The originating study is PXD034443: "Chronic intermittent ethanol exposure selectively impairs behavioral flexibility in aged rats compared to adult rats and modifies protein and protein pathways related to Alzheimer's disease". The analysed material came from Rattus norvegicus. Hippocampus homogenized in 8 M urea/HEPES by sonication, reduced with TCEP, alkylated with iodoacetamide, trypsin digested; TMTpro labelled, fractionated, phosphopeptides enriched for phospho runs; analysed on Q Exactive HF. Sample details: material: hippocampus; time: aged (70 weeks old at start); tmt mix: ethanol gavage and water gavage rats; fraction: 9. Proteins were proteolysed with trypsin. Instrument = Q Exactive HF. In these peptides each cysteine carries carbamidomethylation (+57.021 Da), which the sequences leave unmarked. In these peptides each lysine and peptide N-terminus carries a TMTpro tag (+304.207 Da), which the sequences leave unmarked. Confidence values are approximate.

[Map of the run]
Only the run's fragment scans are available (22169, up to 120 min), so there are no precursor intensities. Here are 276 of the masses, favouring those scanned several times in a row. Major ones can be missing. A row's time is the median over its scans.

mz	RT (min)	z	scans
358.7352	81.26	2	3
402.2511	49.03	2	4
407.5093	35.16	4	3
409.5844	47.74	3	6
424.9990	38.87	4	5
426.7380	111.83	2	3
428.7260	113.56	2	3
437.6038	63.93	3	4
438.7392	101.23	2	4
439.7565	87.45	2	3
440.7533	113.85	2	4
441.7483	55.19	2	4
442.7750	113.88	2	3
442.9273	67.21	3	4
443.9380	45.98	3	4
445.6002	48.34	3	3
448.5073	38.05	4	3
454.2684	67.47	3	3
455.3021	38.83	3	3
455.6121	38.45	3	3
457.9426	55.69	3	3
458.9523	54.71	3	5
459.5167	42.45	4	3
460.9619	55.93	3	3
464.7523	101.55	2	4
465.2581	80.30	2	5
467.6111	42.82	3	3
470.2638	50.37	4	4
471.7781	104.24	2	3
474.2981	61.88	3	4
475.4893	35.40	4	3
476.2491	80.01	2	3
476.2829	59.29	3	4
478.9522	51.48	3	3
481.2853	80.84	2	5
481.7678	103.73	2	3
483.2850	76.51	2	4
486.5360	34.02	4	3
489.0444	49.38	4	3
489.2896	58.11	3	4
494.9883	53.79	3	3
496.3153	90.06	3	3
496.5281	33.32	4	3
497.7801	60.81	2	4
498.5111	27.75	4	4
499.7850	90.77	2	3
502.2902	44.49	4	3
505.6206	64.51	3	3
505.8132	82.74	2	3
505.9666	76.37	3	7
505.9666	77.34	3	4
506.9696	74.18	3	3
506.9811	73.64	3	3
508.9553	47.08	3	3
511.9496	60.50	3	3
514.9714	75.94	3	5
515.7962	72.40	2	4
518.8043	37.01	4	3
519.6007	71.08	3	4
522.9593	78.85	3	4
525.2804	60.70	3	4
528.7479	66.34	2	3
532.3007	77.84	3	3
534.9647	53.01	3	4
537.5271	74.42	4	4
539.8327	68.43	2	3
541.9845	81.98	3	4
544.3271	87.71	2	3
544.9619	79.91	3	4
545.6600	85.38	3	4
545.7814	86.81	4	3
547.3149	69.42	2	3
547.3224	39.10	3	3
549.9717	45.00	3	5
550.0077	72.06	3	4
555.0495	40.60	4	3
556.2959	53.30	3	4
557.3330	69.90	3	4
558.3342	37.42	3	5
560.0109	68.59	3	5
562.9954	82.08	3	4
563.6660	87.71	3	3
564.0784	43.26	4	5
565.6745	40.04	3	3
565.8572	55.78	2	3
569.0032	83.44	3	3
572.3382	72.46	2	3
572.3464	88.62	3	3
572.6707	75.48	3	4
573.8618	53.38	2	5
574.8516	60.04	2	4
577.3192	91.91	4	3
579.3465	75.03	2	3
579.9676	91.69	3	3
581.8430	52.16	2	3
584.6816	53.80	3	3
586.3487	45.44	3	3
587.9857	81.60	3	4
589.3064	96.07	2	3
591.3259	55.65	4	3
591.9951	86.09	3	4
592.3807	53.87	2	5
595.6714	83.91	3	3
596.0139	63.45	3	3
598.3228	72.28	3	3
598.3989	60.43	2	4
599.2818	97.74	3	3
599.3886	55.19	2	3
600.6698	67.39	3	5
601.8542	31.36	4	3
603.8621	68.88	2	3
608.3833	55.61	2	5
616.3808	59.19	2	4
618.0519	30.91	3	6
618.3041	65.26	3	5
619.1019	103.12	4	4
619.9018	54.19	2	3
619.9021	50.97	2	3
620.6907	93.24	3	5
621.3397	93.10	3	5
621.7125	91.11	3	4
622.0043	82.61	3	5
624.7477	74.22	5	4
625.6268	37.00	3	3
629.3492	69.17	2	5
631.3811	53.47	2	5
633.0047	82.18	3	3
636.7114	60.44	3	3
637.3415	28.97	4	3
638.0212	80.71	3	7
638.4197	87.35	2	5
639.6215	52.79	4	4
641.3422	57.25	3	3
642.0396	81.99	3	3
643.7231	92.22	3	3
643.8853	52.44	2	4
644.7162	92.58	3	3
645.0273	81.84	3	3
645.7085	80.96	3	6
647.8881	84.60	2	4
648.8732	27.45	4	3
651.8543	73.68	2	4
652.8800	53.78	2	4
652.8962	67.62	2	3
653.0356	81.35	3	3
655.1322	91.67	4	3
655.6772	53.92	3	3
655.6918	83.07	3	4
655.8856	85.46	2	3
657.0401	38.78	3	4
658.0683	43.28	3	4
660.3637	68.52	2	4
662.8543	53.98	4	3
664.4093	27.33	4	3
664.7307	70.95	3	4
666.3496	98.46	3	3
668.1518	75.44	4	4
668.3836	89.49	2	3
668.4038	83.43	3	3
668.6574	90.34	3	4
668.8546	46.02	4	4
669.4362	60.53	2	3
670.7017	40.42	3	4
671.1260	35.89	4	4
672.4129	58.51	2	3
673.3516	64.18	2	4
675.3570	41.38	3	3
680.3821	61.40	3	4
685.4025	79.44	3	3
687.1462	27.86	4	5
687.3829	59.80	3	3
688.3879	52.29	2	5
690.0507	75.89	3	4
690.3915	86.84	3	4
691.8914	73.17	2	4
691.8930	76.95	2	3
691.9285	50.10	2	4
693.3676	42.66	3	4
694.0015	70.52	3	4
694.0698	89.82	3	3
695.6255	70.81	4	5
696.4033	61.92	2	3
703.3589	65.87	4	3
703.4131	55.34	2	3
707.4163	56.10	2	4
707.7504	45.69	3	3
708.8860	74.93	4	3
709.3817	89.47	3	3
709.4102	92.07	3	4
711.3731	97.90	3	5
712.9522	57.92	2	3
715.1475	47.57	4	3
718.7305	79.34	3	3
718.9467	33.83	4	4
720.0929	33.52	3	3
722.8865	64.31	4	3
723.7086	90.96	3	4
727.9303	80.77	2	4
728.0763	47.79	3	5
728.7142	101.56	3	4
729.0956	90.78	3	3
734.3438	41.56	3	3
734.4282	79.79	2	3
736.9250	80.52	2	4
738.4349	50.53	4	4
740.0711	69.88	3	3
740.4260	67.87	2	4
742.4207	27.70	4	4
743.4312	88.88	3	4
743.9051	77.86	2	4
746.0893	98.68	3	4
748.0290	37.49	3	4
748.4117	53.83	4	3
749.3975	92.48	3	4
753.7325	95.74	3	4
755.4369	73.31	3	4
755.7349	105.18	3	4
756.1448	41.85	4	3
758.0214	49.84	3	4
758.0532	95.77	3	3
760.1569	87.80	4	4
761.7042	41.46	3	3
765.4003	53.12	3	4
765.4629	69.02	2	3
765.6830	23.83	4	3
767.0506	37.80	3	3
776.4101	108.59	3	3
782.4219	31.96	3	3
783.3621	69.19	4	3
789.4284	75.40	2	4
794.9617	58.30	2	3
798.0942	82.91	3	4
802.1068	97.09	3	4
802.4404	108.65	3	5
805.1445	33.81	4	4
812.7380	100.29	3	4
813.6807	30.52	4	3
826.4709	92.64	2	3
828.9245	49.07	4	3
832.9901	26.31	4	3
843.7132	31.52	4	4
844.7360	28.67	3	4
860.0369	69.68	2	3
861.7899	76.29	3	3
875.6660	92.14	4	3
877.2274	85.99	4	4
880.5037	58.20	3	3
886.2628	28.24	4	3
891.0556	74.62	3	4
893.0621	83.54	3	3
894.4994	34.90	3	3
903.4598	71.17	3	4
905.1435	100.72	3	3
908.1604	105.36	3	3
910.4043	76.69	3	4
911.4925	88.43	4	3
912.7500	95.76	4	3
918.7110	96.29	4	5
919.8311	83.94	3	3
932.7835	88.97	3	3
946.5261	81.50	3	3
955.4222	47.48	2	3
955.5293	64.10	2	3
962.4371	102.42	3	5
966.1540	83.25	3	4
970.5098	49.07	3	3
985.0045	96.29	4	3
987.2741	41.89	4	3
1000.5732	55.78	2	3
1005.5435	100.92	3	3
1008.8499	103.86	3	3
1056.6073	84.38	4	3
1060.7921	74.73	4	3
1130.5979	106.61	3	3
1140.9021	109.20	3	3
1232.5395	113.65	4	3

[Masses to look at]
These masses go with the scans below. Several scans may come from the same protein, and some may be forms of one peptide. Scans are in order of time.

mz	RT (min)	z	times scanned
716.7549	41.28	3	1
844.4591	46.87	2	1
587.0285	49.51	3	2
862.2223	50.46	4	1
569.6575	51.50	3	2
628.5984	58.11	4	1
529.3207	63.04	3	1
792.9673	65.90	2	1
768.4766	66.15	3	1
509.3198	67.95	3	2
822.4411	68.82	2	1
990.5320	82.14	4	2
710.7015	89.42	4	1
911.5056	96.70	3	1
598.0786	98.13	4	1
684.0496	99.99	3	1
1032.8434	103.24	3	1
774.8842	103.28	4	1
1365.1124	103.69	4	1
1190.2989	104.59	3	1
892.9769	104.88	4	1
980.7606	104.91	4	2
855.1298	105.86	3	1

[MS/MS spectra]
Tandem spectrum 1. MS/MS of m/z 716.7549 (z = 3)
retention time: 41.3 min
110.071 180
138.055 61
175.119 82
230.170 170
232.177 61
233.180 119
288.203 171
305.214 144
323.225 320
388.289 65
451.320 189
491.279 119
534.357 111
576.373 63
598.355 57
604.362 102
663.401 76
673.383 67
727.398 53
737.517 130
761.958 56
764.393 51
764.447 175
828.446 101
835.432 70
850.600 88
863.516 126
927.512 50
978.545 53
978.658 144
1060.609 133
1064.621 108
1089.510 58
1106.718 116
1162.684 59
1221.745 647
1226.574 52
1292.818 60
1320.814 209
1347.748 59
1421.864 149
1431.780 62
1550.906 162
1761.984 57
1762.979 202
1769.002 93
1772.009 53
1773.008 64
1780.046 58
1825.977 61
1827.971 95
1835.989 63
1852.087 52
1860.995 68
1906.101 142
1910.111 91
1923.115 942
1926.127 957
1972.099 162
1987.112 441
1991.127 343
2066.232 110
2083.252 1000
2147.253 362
Rank 1: KLQQDVTEM[Oxidation]K, 0.99
Annotated peaks: [(305.214, "whole tag"), (451.320, "y1"), (534.357, "y2-CH4SO"), (598.355, "y2"), (663.401, "y3-CH4SO"), (727.398, "y3"), (737.517, "b1"), (764.447, "y4-CH4SO"), (828.446, "y4"), (850.600, "b2"), (863.516, "y5-CH4SO"), (927.512, "y5"), (978.545, "y6-CH4SO"), (978.658, "b3"), (1106.718, "b4"), (1221.745, "b5"), (1292.818, "a6"), (1320.814, "b6"), (1347.748, "y9-CH4SO"), (1421.864, "b7"), (1550.906, "b8")]

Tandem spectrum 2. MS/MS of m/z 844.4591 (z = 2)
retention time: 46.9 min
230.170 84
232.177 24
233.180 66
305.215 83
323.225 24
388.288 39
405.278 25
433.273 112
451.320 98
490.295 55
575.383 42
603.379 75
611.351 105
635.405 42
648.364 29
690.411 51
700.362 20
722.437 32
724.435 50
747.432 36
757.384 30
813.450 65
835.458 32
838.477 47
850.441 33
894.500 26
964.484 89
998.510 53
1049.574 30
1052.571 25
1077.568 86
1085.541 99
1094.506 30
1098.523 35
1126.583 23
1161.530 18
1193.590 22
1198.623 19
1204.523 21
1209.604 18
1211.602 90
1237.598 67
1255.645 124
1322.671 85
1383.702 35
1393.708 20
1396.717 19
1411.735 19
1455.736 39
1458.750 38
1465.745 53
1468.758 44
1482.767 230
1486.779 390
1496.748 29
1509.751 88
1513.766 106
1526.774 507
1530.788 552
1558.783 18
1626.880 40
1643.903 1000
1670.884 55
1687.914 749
Rank 1: QGLSCNLCK, 0.99
Annotated peaks: [(305.215, "whole tag"), (405.278, "a1"), (433.273, "b1"), (451.320, "y1"), (490.295, "b2"), (575.383, "a3"), (603.379, "b3"), (611.351, "y2"), (690.411, "b4"), (724.435, "y3"), (835.458, "prec-H2O++"), (838.477, "y4"), (850.441, "b5"), (964.484, "b6"), (998.510, "y5"), (1049.574, "a7"), (1077.568, "b7"), (1085.541, "y6"), (1198.623, "y7"), (1209.604, "a8"), (1237.598, "b8"), (1255.645, "y8"), (1687.914, "prec")]

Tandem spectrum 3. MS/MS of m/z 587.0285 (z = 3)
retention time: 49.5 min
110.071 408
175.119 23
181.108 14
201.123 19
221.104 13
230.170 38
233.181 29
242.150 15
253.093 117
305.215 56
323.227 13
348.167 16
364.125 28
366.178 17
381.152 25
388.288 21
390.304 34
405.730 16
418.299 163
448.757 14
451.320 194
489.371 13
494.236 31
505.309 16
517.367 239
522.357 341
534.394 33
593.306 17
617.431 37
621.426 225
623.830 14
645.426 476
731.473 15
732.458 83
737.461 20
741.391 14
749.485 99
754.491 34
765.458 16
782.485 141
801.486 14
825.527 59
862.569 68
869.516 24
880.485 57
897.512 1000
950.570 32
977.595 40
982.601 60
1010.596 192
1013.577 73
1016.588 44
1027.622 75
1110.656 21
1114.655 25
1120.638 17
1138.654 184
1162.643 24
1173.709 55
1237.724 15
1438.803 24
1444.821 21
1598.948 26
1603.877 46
Rank 1: LVQHDLQVAK, 0.99
Annotated peaks: [(110.071, "immonium H"), (242.150, "LQ internal"), (253.093, "HD internal"), (305.215, "whole tag"), (366.178, "HDL internal"), (381.152, "QHD internal"), (390.304, "a1"), (418.299, "b1"), (451.320, "y1"), (489.371, "a2"), (494.236, "QHDL internal"), (517.367, "b2"), (522.357, "y2"), (617.431, "a3"), (621.426, "y3"), (645.426, "b3"), (731.473, "y4-H2O"), (732.458, "y4-NH3"), (749.485, "y4"), (754.491, "a4"), (765.458, "b4-NH3"), (782.485, "b4"), (862.569, "y5"), (869.516, "a5"), (880.485, "b5-NH3"), (897.512, "b5"), (977.595, "y6"), (982.601, "a6"), (1010.596, "b6"), (1110.656, "a7"), (1114.655, "y7"), (1120.638, "b7-H2O"), (1138.654, "b7"), (1237.724, "b8")]

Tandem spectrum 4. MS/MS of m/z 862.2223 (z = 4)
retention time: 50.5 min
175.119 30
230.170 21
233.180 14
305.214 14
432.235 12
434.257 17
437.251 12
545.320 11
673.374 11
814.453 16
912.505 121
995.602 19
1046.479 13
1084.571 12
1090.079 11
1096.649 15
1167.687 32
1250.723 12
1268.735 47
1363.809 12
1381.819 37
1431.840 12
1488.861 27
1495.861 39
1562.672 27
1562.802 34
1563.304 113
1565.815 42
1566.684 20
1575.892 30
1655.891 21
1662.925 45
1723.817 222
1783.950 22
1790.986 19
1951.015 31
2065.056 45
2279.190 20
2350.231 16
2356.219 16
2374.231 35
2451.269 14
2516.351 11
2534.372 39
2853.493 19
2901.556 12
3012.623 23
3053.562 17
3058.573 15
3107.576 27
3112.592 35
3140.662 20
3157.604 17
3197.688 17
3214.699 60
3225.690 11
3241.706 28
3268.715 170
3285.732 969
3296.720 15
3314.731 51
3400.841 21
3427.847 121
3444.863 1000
Rank 1: EKETATLNCQSSGSKPAAQLAWR, 0.99
Annotated peaks: [(175.119, "y1"), (305.214, "whole tag"), (432.235, "y3"), (434.257, "b1"), (545.320, "y4"), (673.374, "y5"), (912.505, "y8"), (995.602, "b3"), (1096.649, "b4"), (1167.687, "b5"), (1250.723, "b6-H2O"), (1268.735, "b6"), (1363.809, "b7-H2O"), (1381.819, "b7"), (1431.840, "y10"), (1488.861, "y11"), (1495.861, "b8"), (1575.892, "y12"), (1655.891, "b9"), (1662.925, "y13"), (1783.950, "b10"), (1790.986, "y14"), (1951.015, "y15"), (2065.056, "y16"), (2279.190, "y18"), (2350.231, "y19"), (2451.269, "y20"), (2516.351, "b15-H2O"), (2534.372, "b15"), (2901.556, "b19"), (3012.623, "y22")]

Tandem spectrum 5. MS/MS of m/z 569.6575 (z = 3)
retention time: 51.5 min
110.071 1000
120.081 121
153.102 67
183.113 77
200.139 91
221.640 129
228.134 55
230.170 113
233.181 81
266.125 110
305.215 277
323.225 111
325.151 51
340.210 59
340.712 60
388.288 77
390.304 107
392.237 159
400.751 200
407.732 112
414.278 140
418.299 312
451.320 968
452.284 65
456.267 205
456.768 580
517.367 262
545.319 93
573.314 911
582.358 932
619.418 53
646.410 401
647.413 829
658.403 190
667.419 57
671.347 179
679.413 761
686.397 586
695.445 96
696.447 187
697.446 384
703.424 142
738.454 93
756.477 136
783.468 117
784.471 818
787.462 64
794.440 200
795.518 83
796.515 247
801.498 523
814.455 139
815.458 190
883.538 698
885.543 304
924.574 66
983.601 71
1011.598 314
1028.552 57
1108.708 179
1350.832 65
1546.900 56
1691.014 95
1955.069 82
Rank 1: HMLQVDPMK, 0.99
Annotated peaks: [(110.071, "immonium H"), (221.640, "b1++"), (305.215, "whole tag"), (340.210, "y3++"), (407.732, "b4++"), (414.278, "a1"), (451.320, "y1"), (545.319, "a2"), (573.314, "b2"), (582.358, "y2"), (658.403, "a3"), (679.413, "y3"), (686.397, "b3"), (794.440, "y4"), (814.455, "b4"), (1028.552, "b6")]

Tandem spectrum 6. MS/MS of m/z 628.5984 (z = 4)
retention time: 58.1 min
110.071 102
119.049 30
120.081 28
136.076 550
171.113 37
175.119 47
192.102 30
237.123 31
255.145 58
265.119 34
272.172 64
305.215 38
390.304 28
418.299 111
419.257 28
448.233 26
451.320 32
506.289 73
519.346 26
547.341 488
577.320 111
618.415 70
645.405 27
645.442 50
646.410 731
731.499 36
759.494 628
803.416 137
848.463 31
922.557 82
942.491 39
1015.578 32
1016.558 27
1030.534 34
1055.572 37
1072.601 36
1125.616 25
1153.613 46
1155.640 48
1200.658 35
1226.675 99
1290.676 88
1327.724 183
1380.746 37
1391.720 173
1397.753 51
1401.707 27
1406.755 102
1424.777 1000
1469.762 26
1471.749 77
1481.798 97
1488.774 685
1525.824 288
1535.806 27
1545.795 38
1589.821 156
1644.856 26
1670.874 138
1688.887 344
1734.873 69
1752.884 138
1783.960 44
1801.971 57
Rank 1: IEVLYTPTAM[Oxidation]IRPEPAHPR, 0.99
Annotated peaks: [(110.071, "immonium H"), (136.076, "immonium Y"), (175.119, "y1"), (237.123, "YT-CO internal"), (255.145, "y2-NH3"), (265.119, "YT internal"), (272.172, "y2"), (305.215, "whole tag"), (390.304, "a1"), (418.299, "b1"), (519.346, "a2"), (547.341, "b2"), (577.320, "y5"), (618.415, "a3"), (646.410, "b3"), (731.499, "a4"), (759.494, "b4"), (803.416, "y7"), (922.557, "b5"), (942.491, "y8-NH3"), (1016.558, "b15++"), (1055.572, "y9-NH3"), (1072.601, "y9"), (1155.640, "y10-CH4SO"), (1226.675, "y11-CH4SO"), (1290.676, "y11"), (1327.724, "y12-CH4SO"), (1391.720, "y12"), (1424.777, "y13-CH4SO"), (1471.749, "y13-NH3"), (1488.774, "y13"), (1525.824, "y14-CH4SO"), (1589.821, "y14"), (1688.887, "y15-CH4SO"), (1734.873, "y15-H2O"), (1752.884, "y15"), (1801.971, "y16-CH4SO")]

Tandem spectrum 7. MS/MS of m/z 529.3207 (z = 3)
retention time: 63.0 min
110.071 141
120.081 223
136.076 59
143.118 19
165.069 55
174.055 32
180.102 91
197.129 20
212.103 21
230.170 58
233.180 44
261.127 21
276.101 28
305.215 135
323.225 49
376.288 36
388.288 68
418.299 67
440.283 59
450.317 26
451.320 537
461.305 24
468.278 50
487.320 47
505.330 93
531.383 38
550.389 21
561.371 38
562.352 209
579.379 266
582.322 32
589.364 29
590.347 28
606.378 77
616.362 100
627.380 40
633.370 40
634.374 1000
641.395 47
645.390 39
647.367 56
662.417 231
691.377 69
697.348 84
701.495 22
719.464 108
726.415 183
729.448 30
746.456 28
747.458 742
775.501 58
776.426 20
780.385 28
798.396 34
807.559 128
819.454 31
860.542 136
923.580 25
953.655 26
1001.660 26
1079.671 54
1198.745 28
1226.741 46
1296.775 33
Rank 1: VTEIIM[Oxidation]QK, 0.99
Annotated peaks: [(261.127, "IM[Oxidation] internal"), (276.101, "M[Oxidation]Q internal"), (305.215, "whole tag"), (376.288, "a1"), (451.320, "y1"), (468.278, "y5-NH3++"), (487.320, "b2-H2O"), (505.330, "b2"), (561.371, "y2-H2O"), (562.352, "y2-NH3"), (579.379, "y2"), (606.378, "a3"), (616.362, "b3-H2O"), (634.374, "b3"), (662.417, "y3-CH4SO"), (719.464, "a4"), (726.415, "y3"), (729.448, "b4-H2O"), (747.458, "b4"), (775.501, "y4-CH4SO"), (860.542, "b5")]

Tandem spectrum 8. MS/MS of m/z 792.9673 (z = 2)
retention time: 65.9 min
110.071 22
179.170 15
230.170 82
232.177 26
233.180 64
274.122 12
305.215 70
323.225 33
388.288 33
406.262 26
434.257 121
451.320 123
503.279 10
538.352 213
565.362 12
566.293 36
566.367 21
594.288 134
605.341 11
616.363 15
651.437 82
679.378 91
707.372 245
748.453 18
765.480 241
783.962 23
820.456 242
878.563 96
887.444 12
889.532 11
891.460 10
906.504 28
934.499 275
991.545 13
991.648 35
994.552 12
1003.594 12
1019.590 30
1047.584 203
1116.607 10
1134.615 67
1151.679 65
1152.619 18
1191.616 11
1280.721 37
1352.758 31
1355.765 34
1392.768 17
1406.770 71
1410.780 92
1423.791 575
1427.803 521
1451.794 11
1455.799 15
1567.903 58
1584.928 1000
Rank 1: ECLINISK, 0.99
Annotated peaks: [(274.122, "CL internal"), (305.215, "whole tag"), (406.262, "a1"), (434.257, "b1"), (451.320, "y1"), (538.352, "y2"), (566.293, "a2"), (594.288, "b2"), (651.437, "y3"), (679.378, "a3"), (707.372, "b3"), (748.453, "y4-NH3"), (765.480, "y4"), (783.962, "prec-H2O++"), (820.456, "b4"), (878.563, "y5"), (906.504, "a5"), (934.499, "b5"), (991.648, "y6"), (1019.590, "a6"), (1047.584, "b6"), (1116.607, "b7-H2O"), (1134.615, "b7"), (1151.679, "y7"), (1584.928, "prec")]

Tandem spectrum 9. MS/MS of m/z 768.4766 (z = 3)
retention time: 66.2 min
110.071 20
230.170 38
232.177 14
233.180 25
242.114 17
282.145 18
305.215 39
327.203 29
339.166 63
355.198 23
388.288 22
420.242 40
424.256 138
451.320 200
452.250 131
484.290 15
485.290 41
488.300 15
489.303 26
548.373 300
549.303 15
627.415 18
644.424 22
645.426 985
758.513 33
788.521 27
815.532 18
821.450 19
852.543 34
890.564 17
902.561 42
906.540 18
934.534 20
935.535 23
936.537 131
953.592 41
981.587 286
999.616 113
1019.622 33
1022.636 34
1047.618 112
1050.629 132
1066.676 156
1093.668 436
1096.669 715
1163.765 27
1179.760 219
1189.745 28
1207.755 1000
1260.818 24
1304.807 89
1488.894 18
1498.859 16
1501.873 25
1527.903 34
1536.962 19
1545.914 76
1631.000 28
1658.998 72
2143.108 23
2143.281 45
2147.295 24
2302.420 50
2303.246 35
Rank 1: DKELLPPSGLPPK, 0.99
Annotated peaks: [(242.114, "PSG internal"), (282.145, "PPS internal"), (305.215, "whole tag"), (339.166, "PPSG internal"), (355.198, "PSGL internal"), (420.242, "b1"), (451.320, "y1"), (452.250, "PPSGL internal"), (548.373, "y2"), (549.303, "PPSGLP internal"), (627.415, "y3-H2O"), (645.426, "y3"), (758.513, "y4"), (788.521, "KELL internal"), (815.532, "y5"), (852.543, "b2"), (902.561, "y6"), (953.592, "a3"), (981.587, "b3"), (999.616, "y7"), (1096.669, "y8"), (1179.760, "a5"), (1189.745, "b5-H2O"), (1207.755, "b5"), (1304.807, "b6"), (1488.894, "b8"), (1527.903, "b9-H2O"), (1545.914, "b9"), (1631.000, "a10"), (1658.998, "b10")]

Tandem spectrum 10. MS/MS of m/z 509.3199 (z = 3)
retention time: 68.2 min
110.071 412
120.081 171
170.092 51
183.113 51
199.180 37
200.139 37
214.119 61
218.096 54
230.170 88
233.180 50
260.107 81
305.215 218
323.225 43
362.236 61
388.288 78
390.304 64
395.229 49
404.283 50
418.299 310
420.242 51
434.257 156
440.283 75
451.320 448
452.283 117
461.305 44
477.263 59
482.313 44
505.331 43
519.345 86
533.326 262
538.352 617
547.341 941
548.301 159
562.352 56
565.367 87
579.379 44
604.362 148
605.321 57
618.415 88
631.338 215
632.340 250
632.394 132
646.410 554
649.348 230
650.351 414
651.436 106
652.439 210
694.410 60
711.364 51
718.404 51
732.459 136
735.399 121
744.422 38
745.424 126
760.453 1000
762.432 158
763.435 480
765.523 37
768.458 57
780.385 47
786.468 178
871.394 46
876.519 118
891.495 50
Rank 1: DGATLILSK, 0.99
Annotated peaks: [(305.215, "whole tag"), (420.242, "b1"), (451.320, "y1"), (477.263, "b2"), (538.352, "y2"), (548.301, "b3"), (631.338, "b4-H2O"), (649.348, "b4"), (651.436, "y3"), (744.422, "b5-H2O"), (762.432, "b5")]

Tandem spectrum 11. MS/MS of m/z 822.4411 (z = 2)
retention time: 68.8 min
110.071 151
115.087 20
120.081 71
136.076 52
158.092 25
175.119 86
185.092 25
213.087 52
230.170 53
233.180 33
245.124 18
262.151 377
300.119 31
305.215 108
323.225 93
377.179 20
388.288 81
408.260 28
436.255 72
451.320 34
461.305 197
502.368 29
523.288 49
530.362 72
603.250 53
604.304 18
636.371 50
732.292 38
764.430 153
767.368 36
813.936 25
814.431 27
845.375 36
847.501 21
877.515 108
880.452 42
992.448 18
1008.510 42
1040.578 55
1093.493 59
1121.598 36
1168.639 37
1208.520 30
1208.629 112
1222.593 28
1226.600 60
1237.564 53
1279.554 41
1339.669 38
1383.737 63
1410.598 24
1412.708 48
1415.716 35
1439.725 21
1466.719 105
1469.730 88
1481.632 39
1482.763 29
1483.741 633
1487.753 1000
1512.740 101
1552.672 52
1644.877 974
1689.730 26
Rank 1: MSLQLYQVDSR, 0.99
Annotated peaks: [(136.076, "immonium Y"), (158.092, "y1-NH3"), (175.119, "y1"), (245.124, "y2-NH3"), (262.151, "y2"), (305.215, "whole tag"), (377.179, "y3"), (408.260, "a1"), (436.255, "b1"), (523.288, "b2"), (604.304, "y5"), (636.371, "b3"), (764.430, "b4"), (767.368, "y6"), (813.936, "prec-NH3++"), (814.431, "prec-NH3++ isotope"), (877.515, "b5"), (880.452, "y7"), (1008.510, "y8"), (1040.578, "b6"), (1121.598, "y9"), (1168.639, "b7"), (1208.629, "y10")]

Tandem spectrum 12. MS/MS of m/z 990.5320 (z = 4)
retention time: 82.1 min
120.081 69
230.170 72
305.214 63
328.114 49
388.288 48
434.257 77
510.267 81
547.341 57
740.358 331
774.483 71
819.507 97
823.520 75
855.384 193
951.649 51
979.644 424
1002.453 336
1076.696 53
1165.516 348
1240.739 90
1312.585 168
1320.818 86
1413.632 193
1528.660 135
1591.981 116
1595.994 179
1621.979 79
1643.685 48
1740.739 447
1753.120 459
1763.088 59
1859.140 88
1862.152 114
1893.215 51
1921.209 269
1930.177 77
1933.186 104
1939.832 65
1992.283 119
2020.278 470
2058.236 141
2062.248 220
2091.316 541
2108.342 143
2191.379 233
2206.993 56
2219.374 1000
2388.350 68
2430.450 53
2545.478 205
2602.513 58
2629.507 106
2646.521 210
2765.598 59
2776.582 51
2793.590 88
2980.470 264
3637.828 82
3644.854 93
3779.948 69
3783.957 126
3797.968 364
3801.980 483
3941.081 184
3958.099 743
Rank 1: EIKPPFKPAVAQPDDTFYFDTEFTSR, 0.99
Annotated peaks: [(120.081, "immonium F"), (305.214, "whole tag"), (328.114, "PDD internal"), (434.257, "b1"), (510.267, "y4"), (547.341, "b2"), (740.358, "y6"), (774.483, "KPPF internal"), (855.384, "y7"), (951.649, "a3"), (979.644, "b3"), (1002.453, "y8"), (1076.696, "b4"), (1165.516, "y9"), (1312.585, "y10"), (1320.818, "b6"), (1413.632, "y11"), (1528.660, "y12"), (1643.685, "y13"), (1740.739, "y14"), (1753.120, "b7"), (1893.215, "a9"), (1921.209, "b9"), (1939.832, "y16"), (1992.283, "a10"), (2020.278, "b10"), (2091.316, "b11"), (2191.379, "a12"), (2206.993, "y19"), (2219.374, "b12"), (2629.507, "b16-H2O"), (2776.582, "b17-H2O"), (2980.470, "y23")]

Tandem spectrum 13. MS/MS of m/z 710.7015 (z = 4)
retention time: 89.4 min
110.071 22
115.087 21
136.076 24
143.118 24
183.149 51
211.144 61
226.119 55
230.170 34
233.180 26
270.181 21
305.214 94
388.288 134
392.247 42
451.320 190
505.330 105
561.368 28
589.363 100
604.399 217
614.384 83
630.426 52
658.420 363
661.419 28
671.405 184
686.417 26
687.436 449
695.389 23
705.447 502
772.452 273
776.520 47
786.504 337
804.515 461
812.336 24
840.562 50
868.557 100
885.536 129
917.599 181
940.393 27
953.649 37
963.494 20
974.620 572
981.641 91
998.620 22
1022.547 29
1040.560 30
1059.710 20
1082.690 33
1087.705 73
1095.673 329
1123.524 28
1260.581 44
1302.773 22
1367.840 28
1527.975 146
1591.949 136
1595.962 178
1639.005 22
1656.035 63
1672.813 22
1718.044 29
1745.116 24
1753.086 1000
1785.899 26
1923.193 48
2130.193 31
Rank 1: SLVTVLGIPQKPIITGYK, 0.99
Annotated peaks: [(136.076, "immonium Y"), (183.149, "IP-CO internal"), (211.144, "IP internal"), (226.119, "PQ internal"), (270.181, "VLG internal"), (305.214, "whole tag"), (392.247, "b1"), (451.320, "y1"), (505.330, "b2"), (561.368, "QK internal"), (604.399, "b3"), (614.384, "y2"), (658.420, "PQK internal"), (671.405, "y3"), (687.436, "b4-H2O"), (705.447, "b4"), (772.452, "y4"), (776.520, "a5"), (786.504, "b5-H2O"), (804.515, "b5"), (868.557, "PQKPI internal"), (885.536, "y5"), (917.599, "b6"), (974.620, "b7"), (981.641, "PQKPII internal"), (998.620, "y6"), (1059.710, "a8"), (1087.705, "b8"), (1095.673, "y7"), (1527.975, "y8"), (1639.005, "y9-NH3"), (1656.035, "y9"), (1745.116, "b11"), (1753.086, "y10"), (1923.193, "y12")]

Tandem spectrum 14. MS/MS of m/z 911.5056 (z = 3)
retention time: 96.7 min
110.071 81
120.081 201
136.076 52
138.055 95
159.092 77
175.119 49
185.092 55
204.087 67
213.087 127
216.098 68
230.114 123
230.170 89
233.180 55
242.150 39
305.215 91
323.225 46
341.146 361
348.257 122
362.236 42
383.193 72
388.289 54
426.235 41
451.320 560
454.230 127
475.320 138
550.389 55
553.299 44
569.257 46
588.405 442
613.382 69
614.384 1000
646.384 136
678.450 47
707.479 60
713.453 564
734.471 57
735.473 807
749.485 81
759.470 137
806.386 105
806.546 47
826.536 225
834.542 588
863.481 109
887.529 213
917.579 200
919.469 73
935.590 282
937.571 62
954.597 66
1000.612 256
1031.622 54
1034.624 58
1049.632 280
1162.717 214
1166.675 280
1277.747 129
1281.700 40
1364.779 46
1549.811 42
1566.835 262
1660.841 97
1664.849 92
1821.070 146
Rank 1: GLLFVTNIDSSDPDQLVYK, 0.99
Annotated peaks: [(120.081, "immonium F"), (136.076, "immonium Y"), (185.092, "DP-CO internal"), (213.087, "DP internal"), (216.098, "TN internal"), (242.150, "QL internal"), (305.215, "whole tag"), (341.146, "PDQ internal"), (362.236, "b1"), (451.320, "y1"), (454.230, "PDQL internal"), (475.320, "b2"), (553.299, "PDQLV internal"), (588.405, "b3"), (614.384, "y2"), (707.479, "a4"), (713.453, "y3"), (735.473, "b4"), (806.546, "a5"), (826.536, "y4"), (834.542, "b5"), (917.579, "b6-H2O"), (935.590, "b6"), (937.571, "y5-NH3"), (954.597, "y5"), (1031.622, "b7-H2O"), (1049.632, "b7"), (1162.717, "b8"), (1166.675, "y7"), (1277.747, "b9"), (1281.700, "y8"), (1364.779, "b10"), (1549.811, "b12-NH3"), (1566.835, "b12")]

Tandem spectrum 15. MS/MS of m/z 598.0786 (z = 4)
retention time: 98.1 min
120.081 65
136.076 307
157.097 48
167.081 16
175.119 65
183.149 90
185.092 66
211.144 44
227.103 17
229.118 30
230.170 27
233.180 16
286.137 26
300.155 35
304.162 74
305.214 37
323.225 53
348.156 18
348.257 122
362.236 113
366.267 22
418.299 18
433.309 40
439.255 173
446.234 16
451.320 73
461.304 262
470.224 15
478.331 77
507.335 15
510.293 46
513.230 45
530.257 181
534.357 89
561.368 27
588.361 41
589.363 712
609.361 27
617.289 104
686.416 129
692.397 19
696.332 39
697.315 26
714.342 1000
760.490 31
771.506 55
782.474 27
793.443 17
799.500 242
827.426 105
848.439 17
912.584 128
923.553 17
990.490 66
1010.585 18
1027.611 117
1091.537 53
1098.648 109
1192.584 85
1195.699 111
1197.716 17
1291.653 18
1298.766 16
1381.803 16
Rank 1: GVQPLLDAVTTYLPSPEER, 0.99
Annotated peaks: [(136.076, "immonium Y"), (157.097, "PS-CO internal"), (167.081, "PS-H2O internal"), (175.119, "y1"), (183.149, "PL-CO internal"), (185.092, "PS internal"), (211.144, "PL internal"), (227.103, "PE internal"), (229.118, "LD internal"), (300.155, "LDA internal"), (304.162, "y2"), (305.214, "whole tag"), (362.236, "b1"), (433.309, "a2"), (439.255, "PLLD internal"), (461.304, "b2"), (510.293, "PLLDA internal"), (513.230, "y4-NH3"), (530.257, "y4"), (561.368, "a3"), (589.363, "b3"), (609.361, "PLLDAV internal"), (617.289, "y5"), (686.416, "b4"), (696.332, "y6-H2O"), (697.315, "y6-NH3"), (714.342, "y6"), (771.506, "a5"), (782.474, "b5-NH3"), (799.500, "b5"), (827.426, "y7"), (912.584, "b6"), (990.490, "y8"), (1010.585, "b7-NH3"), (1027.611, "b7"), (1091.537, "y9"), (1098.648, "b8"), (1192.584, "y10"), (1197.716, "b9"), (1291.653, "y11"), (1298.766, "b10"), (1381.803, "b11-H2O")]

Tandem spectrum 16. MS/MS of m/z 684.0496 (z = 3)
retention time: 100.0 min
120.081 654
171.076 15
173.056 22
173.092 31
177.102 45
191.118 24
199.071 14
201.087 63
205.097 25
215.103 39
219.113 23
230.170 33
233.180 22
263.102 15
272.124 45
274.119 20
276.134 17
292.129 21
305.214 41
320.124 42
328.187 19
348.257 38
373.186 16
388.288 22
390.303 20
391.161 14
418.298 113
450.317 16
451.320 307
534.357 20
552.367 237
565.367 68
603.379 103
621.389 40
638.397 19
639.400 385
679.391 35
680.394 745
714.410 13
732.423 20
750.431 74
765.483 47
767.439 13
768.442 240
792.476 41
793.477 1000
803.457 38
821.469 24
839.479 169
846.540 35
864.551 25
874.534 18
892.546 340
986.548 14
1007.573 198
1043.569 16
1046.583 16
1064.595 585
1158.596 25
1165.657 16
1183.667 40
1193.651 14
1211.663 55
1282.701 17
Rank 1: LFDLVDGFAESTK, 0.99
Annotated peaks: [(120.081, "immonium F"), (173.056, "DG internal"), (173.092, "AE-CO internal"), (177.102, "GF-CO internal"), (191.118, "FA-CO internal"), (201.087, "AE internal"), (205.097, "GF internal"), (215.103, "VD internal"), (219.113, "FA internal"), (263.102, "FD internal"), (272.124, "VDG internal"), (276.134, "GFA internal"), (305.214, "whole tag"), (320.124, "DGF internal"), (328.187, "DLV internal"), (390.303, "a1"), (391.161, "DGFA internal"), (418.298, "b1"), (451.320, "y1"), (534.357, "y2-H2O"), (552.367, "y2"), (565.367, "b2"), (621.389, "y3-H2O"), (639.400, "y3"), (680.394, "b3"), (750.431, "y4-H2O"), (765.483, "a4"), (768.442, "y4"), (793.477, "b4"), (821.469, "y5-H2O"), (839.479, "y5"), (864.551, "a5"), (874.534, "b5-H2O"), (892.546, "b5"), (986.548, "y6"), (1007.573, "b6"), (1043.569, "y7"), (1046.583, "b7-H2O"), (1064.595, "b7"), (1158.596, "y8"), (1183.667, "a8"), (1193.651, "b8-H2O"), (1211.663, "b8"), (1282.701, "b9")]

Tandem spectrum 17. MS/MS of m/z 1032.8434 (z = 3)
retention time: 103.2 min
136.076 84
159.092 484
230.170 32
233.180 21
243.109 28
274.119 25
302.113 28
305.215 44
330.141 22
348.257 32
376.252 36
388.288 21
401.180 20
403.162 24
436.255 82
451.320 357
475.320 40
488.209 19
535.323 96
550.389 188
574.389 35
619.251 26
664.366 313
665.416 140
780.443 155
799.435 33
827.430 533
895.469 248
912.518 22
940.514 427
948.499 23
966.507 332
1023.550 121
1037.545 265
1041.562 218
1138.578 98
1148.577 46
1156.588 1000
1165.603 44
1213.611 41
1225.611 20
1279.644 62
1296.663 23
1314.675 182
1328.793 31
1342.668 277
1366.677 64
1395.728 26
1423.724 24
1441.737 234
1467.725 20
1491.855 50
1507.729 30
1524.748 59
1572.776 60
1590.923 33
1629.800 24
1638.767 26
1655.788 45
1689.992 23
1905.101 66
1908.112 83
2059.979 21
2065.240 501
Rank 1: MVEYLTDWVMGTSNQAADDDVK, 0.99
Annotated peaks: [(136.076, "immonium Y"), (159.092, "immonium W"), (243.109, "NQ internal"), (274.119, "DW-CO internal"), (302.113, "DW internal"), (305.215, "whole tag"), (330.141, "SNQ internal"), (401.180, "DWV internal"), (403.162, "TDW internal"), (436.255, "b1"), (451.320, "y1"), (535.323, "b2"), (550.389, "y2"), (664.366, "b3"), (665.416, "y3"), (780.443, "y4"), (799.435, "a4"), (827.430, "b4"), (895.469, "y5"), (912.518, "a5"), (940.514, "b5"), (948.499, "y6-H2O"), (966.507, "y6"), (1023.550, "b6-H2O"), (1037.545, "y7"), (1041.562, "b6"), (1138.578, "b7-H2O"), (1148.577, "y8-NH3"), (1156.588, "b7"), (1165.603, "y8"), (1279.644, "y9"), (1314.675, "a8"), (1342.668, "b8"), (1366.677, "y10"), (1423.724, "b9-H2O"), (1441.737, "b9"), (1467.725, "y11"), (1507.729, "y12-NH3"), (1524.748, "y12"), (1572.776, "b10"), (1629.800, "b11"), (1638.767, "y13-NH3"), (1655.788, "y13"), (2059.979, "b15")]

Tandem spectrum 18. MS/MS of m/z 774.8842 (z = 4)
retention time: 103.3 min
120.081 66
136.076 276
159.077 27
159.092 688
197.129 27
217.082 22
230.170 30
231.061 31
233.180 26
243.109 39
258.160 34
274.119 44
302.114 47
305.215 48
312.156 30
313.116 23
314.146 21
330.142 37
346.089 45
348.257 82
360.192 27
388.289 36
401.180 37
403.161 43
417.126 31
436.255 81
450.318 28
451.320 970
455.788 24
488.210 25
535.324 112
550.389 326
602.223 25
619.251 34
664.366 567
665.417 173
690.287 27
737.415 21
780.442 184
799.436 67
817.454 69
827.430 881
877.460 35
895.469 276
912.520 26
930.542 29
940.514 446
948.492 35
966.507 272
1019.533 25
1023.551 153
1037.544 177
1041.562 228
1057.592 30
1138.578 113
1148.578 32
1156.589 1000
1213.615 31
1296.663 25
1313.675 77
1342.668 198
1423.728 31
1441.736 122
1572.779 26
The same neutral mass as scan 17, in a different charge state and at about the same time. The peaks in common include that scan's b10, y1, y2, y3, y4, y5, y6 and y7.
Rank 1: MVEYLTDWVMGTSNQAADDDVK, 0.99
Annotated peaks: [(136.076, "immonium Y"), (159.077, "GT internal"), (159.092, "immonium W"), (217.082, "TD internal"), (231.061, "DD internal"), (243.109, "NQ internal"), (274.119, "DW-CO internal"), (302.114, "DW internal"), (305.215, "whole tag"), (314.146, "NQA internal"), (330.142, "SNQ internal"), (346.089, "DDD internal"), (401.180, "DWV internal"), (403.161, "TDW internal"), (417.126, "ADDD internal"), (436.255, "b1"), (451.320, "y1"), (535.324, "b2"), (550.389, "y2"), (664.366, "b3"), (665.417, "y3"), (780.442, "y4"), (799.436, "a4"), (827.430, "b4"), (877.460, "y5-H2O"), (895.469, "y5"), (912.520, "a5"), (940.514, "b5"), (948.492, "y6-H2O"), (966.507, "y6"), (1019.533, "y7-H2O"), (1023.551, "b6-H2O"), (1037.544, "y7"), (1041.562, "b6"), (1138.578, "b7-H2O"), (1148.578, "y8-NH3"), (1156.589, "b7"), (1342.668, "b8"), (1423.728, "b9-H2O"), (1441.736, "b9"), (1572.779, "b10")]

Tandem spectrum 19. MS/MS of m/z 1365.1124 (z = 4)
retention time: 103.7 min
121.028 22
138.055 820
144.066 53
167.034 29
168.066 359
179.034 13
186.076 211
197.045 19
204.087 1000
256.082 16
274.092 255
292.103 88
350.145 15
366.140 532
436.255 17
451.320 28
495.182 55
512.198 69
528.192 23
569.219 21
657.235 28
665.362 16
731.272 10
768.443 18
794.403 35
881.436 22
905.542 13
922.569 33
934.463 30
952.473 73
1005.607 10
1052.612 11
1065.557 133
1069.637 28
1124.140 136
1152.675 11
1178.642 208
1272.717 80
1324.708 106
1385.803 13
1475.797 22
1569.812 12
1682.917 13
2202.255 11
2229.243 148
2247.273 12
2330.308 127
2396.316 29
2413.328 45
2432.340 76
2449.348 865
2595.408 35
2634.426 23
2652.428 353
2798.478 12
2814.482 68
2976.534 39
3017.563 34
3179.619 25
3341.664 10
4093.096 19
Rank 1: not identified

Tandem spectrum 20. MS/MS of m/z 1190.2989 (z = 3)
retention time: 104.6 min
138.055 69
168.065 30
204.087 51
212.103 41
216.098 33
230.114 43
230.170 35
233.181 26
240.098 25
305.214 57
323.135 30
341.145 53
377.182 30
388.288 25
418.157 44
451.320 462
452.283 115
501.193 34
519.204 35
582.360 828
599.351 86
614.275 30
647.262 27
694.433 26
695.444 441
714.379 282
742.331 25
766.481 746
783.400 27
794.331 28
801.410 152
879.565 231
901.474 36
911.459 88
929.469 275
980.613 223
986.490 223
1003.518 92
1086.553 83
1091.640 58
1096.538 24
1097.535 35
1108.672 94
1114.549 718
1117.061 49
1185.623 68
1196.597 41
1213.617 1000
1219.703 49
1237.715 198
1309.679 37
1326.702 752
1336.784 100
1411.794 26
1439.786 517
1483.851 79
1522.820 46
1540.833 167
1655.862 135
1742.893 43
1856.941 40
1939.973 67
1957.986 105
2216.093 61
Rank 1: FFDSQGQVLLTDSNTQFVEQTIAIMK, 0.99
Annotated peaks: [(212.103, "TQ-H2O internal"), (216.098, "SQ internal"), (230.114, "TQ internal"), (305.214, "whole tag"), (377.182, "TQF internal"), (418.157, "TDSN internal"), (451.320, "y1"), (452.283, "b1"), (582.360, "y2"), (599.351, "b2"), (695.444, "y3"), (714.379, "b3"), (766.481, "y4"), (783.400, "b4-H2O"), (801.410, "b4"), (879.565, "y5"), (901.474, "a5"), (911.459, "b5-H2O"), (929.469, "b5"), (980.613, "y6"), (986.490, "b6"), (1086.553, "a7"), (1091.640, "y7-NH3"), (1096.538, "b7-H2O"), (1108.672, "y7"), (1114.549, "b7"), (1185.623, "a8"), (1196.597, "b8-NH3"), (1213.617, "b8"), (1219.703, "y8-H2O"), (1237.715, "y8"), (1309.679, "b9-NH3"), (1326.702, "b9"), (1336.784, "y9"), (1411.794, "a10"), (1439.786, "b10"), (1483.851, "y10"), (1522.820, "b11-H2O"), (1540.833, "b11"), (1655.862, "b12"), (1742.893, "b13"), (1856.941, "b14"), (1939.973, "b15-H2O"), (1957.986, "b15"), (2216.093, "b17-NH3")]

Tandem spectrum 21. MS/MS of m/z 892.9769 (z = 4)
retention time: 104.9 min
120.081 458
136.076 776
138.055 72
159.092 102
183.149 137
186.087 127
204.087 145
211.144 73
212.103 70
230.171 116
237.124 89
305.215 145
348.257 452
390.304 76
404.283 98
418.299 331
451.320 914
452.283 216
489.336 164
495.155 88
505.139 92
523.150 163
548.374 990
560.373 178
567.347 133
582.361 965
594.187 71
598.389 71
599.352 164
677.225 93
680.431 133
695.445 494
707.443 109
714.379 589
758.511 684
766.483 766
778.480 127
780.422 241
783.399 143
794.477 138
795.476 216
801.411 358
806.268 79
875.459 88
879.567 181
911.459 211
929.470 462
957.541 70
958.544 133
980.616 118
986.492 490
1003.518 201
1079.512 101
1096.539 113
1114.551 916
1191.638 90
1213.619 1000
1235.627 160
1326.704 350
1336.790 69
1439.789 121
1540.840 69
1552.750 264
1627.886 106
The same neutral mass as scan 20, at another charge and at about the same time. Shared peaks include scan 20's b11, y1, y2, y3, y4, y5, y6 and y9.
Rank 1: FFDSQGQVLLTDSNTQFVEQTIAIMK, 0.99
Annotated peaks: [(120.081, "immonium F"), (186.087, "QG internal"), (305.215, "whole tag"), (451.320, "y1"), (452.283, "b1"), (582.361, "y2"), (599.352, "b2"), (695.445, "y3"), (714.379, "b3"), (766.483, "y4"), (783.399, "b4-H2O"), (801.411, "b4"), (879.567, "y5"), (911.459, "b5-H2O"), (929.470, "b5"), (980.616, "y6"), (986.492, "b6"), (1096.539, "b7-H2O"), (1114.551, "b7"), (1213.619, "b8"), (1326.704, "b9"), (1336.790, "y9"), (1439.789, "b10"), (1540.840, "b11")]

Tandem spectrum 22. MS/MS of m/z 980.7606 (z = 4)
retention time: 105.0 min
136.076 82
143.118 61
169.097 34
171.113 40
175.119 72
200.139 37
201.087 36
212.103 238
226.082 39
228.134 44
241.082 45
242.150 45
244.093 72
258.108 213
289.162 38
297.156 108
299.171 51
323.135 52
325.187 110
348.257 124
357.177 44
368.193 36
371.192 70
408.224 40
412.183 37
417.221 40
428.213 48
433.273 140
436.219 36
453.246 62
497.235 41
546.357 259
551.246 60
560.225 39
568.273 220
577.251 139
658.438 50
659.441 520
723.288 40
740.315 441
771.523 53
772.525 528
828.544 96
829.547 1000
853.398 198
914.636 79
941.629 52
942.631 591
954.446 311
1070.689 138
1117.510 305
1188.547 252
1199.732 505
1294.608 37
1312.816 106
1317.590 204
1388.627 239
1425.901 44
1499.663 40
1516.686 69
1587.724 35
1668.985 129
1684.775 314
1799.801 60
Rank 1: QILLGIQELLNEPNIQDPAQAEAYTIYCQNR, 0.99
Annotated peaks: [(136.076, "immonium Y"), (143.118, "LG-CO internal"), (169.097, "PA internal"), (171.113, "LG internal"), (175.119, "y1"), (200.139, "LN-CO internal"), (201.087, "AE internal"), (212.103, "PN internal"), (226.082, "NE-H2O internal"), (228.134, "LN internal"), (242.150, "IQ internal"), (244.093, "NE internal"), (258.108, "QE internal"), (289.162, "y2"), (297.156, "PAQ internal"), (299.171, "GIQ internal"), (325.187, "PNI internal"), (357.177, "LNE internal"), (368.193, "PAQA internal"), (371.192, "IQE internal"), (412.183, "QDPA internal"), (417.221, "y3"), (428.213, "GIQE internal"), (433.273, "b1"), (453.246, "PNIQ internal"), (497.235, "PAQAE internal"), (546.357, "b2"), (560.225, "y4-NH3"), (568.273, "PNIQD internal"), (577.251, "y4"), (659.441, "b3"), (723.288, "y5-NH3"), (740.315, "y5"), (772.525, "b4"), (829.547, "b5"), (853.398, "y6"), (914.636, "a6"), (942.631, "b6"), (954.446, "y7"), (1070.689, "b7"), (1117.510, "y8"), (1188.547, "y9"), (1199.732, "b8"), (1312.816, "b9"), (1317.590, "y10"), (1388.627, "y11"), (1425.901, "b10"), (1499.663, "y12-NH3"), (1516.686, "y12"), (1587.724, "y13"), (1668.985, "b12"), (1684.775, "y14"), (1799.801, "y15")]

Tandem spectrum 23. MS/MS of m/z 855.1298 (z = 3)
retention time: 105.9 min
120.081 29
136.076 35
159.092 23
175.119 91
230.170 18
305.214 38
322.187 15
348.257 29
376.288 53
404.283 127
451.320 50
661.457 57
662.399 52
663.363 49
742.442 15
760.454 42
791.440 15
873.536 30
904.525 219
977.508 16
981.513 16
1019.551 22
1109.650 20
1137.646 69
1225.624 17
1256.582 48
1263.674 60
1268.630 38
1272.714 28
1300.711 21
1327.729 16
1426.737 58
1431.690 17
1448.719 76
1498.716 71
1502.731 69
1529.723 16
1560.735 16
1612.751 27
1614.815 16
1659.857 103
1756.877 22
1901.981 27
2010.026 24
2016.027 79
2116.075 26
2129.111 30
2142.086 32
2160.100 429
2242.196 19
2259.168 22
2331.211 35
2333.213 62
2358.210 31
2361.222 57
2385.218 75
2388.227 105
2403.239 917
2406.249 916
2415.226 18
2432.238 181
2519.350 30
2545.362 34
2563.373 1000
Rank 1: VPTTGIIEYPFDLENIIFR with a sodium ion in place of a proton (+21.982 Da) (unlocalised), 0.90
Annotated peaks: [(120.081, "immonium F"), (136.076, "immonium Y"), (175.119, "y1"), (305.214, "whole tag"), (322.187, "y2"), (376.288, "a1"), (404.283, "b1"), (662.399, "y5"), (742.442, "b5-H2O"), (760.454, "b5"), (791.440, "y6"), (873.536, "b6"), (904.525, "y7"), (1019.551, "y8"), (1109.650, "a8"), (1137.646, "b8"), (1263.674, "y10"), (1272.714, "a9"), (1300.711, "b9"), (1426.737, "y11"), (1560.735, "y12-NH3"), (1659.857, "b12"), (1901.981, "b14"), (2016.027, "b15"), (2129.111, "b16"), (2142.086, "y18-H2O"), (2160.100, "y18"), (2242.196, "b17"), (2563.373, "prec")]

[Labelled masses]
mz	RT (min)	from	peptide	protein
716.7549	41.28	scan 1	KLQQDVTEM[Oxidation]K	Kif21a
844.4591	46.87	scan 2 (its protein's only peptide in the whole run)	QGLSCNLCK	Dgka (rests on one peptide)
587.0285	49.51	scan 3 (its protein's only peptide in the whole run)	LVQHDLQVAK	Ccdc50 (rests on one peptide)
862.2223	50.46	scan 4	EKETATLNCQSSGSKPAAQLAWR	Cadm3
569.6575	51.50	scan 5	HMLQVDPMK	Prkaa1
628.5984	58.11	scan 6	IEVLYTPTAM[Oxidation]IRPEPAHPR	Cadm3
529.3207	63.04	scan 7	VTEIIM[Oxidation]QK	Kif21a
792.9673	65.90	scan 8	ECLINISK	Nf1
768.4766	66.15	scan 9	DKELLPPSGLPPK	Kif21a
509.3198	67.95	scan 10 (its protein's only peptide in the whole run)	DGATLILSK	Plxnb2 (rests on one peptide)
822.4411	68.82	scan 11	MSLQLYQVDSR	Prkaa1
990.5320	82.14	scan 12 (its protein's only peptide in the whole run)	EIKPPFKPAVAQPDDTFYFDTEFTSR	Rps6ka1 (rests on one peptide)
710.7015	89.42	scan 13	SLVTVLGIPQKPIITGYK	Cadm3
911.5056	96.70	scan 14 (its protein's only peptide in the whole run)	GLLFVTNIDSSDPDQLVYK	Itga7 (rests on one peptide)
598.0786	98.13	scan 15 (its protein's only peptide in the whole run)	GVQPLLDAVTTYLPSPEER	Gfm2 (rests on one peptide)
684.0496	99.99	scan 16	LFDLVDGFAESTK	Nf1
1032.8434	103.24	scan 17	MVEYLTDWVMGTSNQAADDDVK	Nf1
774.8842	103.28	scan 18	MVEYLTDWVMGTSNQAADDDVK	Nf1
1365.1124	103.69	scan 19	unlabelled	-
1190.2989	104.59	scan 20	FFDSQGQVLLTDSNTQFVEQTIAIMK	Nf1
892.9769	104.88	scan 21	FFDSQGQVLLTDSNTQFVEQTIAIMK	Nf1
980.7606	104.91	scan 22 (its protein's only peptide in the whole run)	QILLGIQELLNEPNIQDPAQAEAYTIYCQNR	Ube2i (rests on one peptide)
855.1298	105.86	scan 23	VPTTGIIEYPFDLENIIFR plus a sodium ion in place of a proton (+21.982 Da), site not determined	Gna11

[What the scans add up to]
- Scans 1, 7 and 9: 3 peptides of Kinesin-like protein KIF21A (Kif21a, D3ZCG2). These scans cover residues 760-769, 932-939 and 1210-1222 of its 1672 residues.
- Scans 4, 6 and 13: 3 peptides of Cell adhesion molecule 3 (Cadm3, Q1WIM3). These scans cover residues 120-137, 142-164 and 225-243 of its 396 residues.
- Scans 5 and 11: 2 peptides of 5'-AMP-activated protein kinase catalytic subunit alpha-1 (Prkaa1, P54645). These scans cover residues 258-266 and 458-468 of its 559 residues.
- Scans 8, 16, 17, 18, 20 and 21: 4 peptides of Neurofibromin (Nf1, P97526). These scans cover residues 41-48, 249-261, 946-971 and 1043-1064 of its 2820 residues.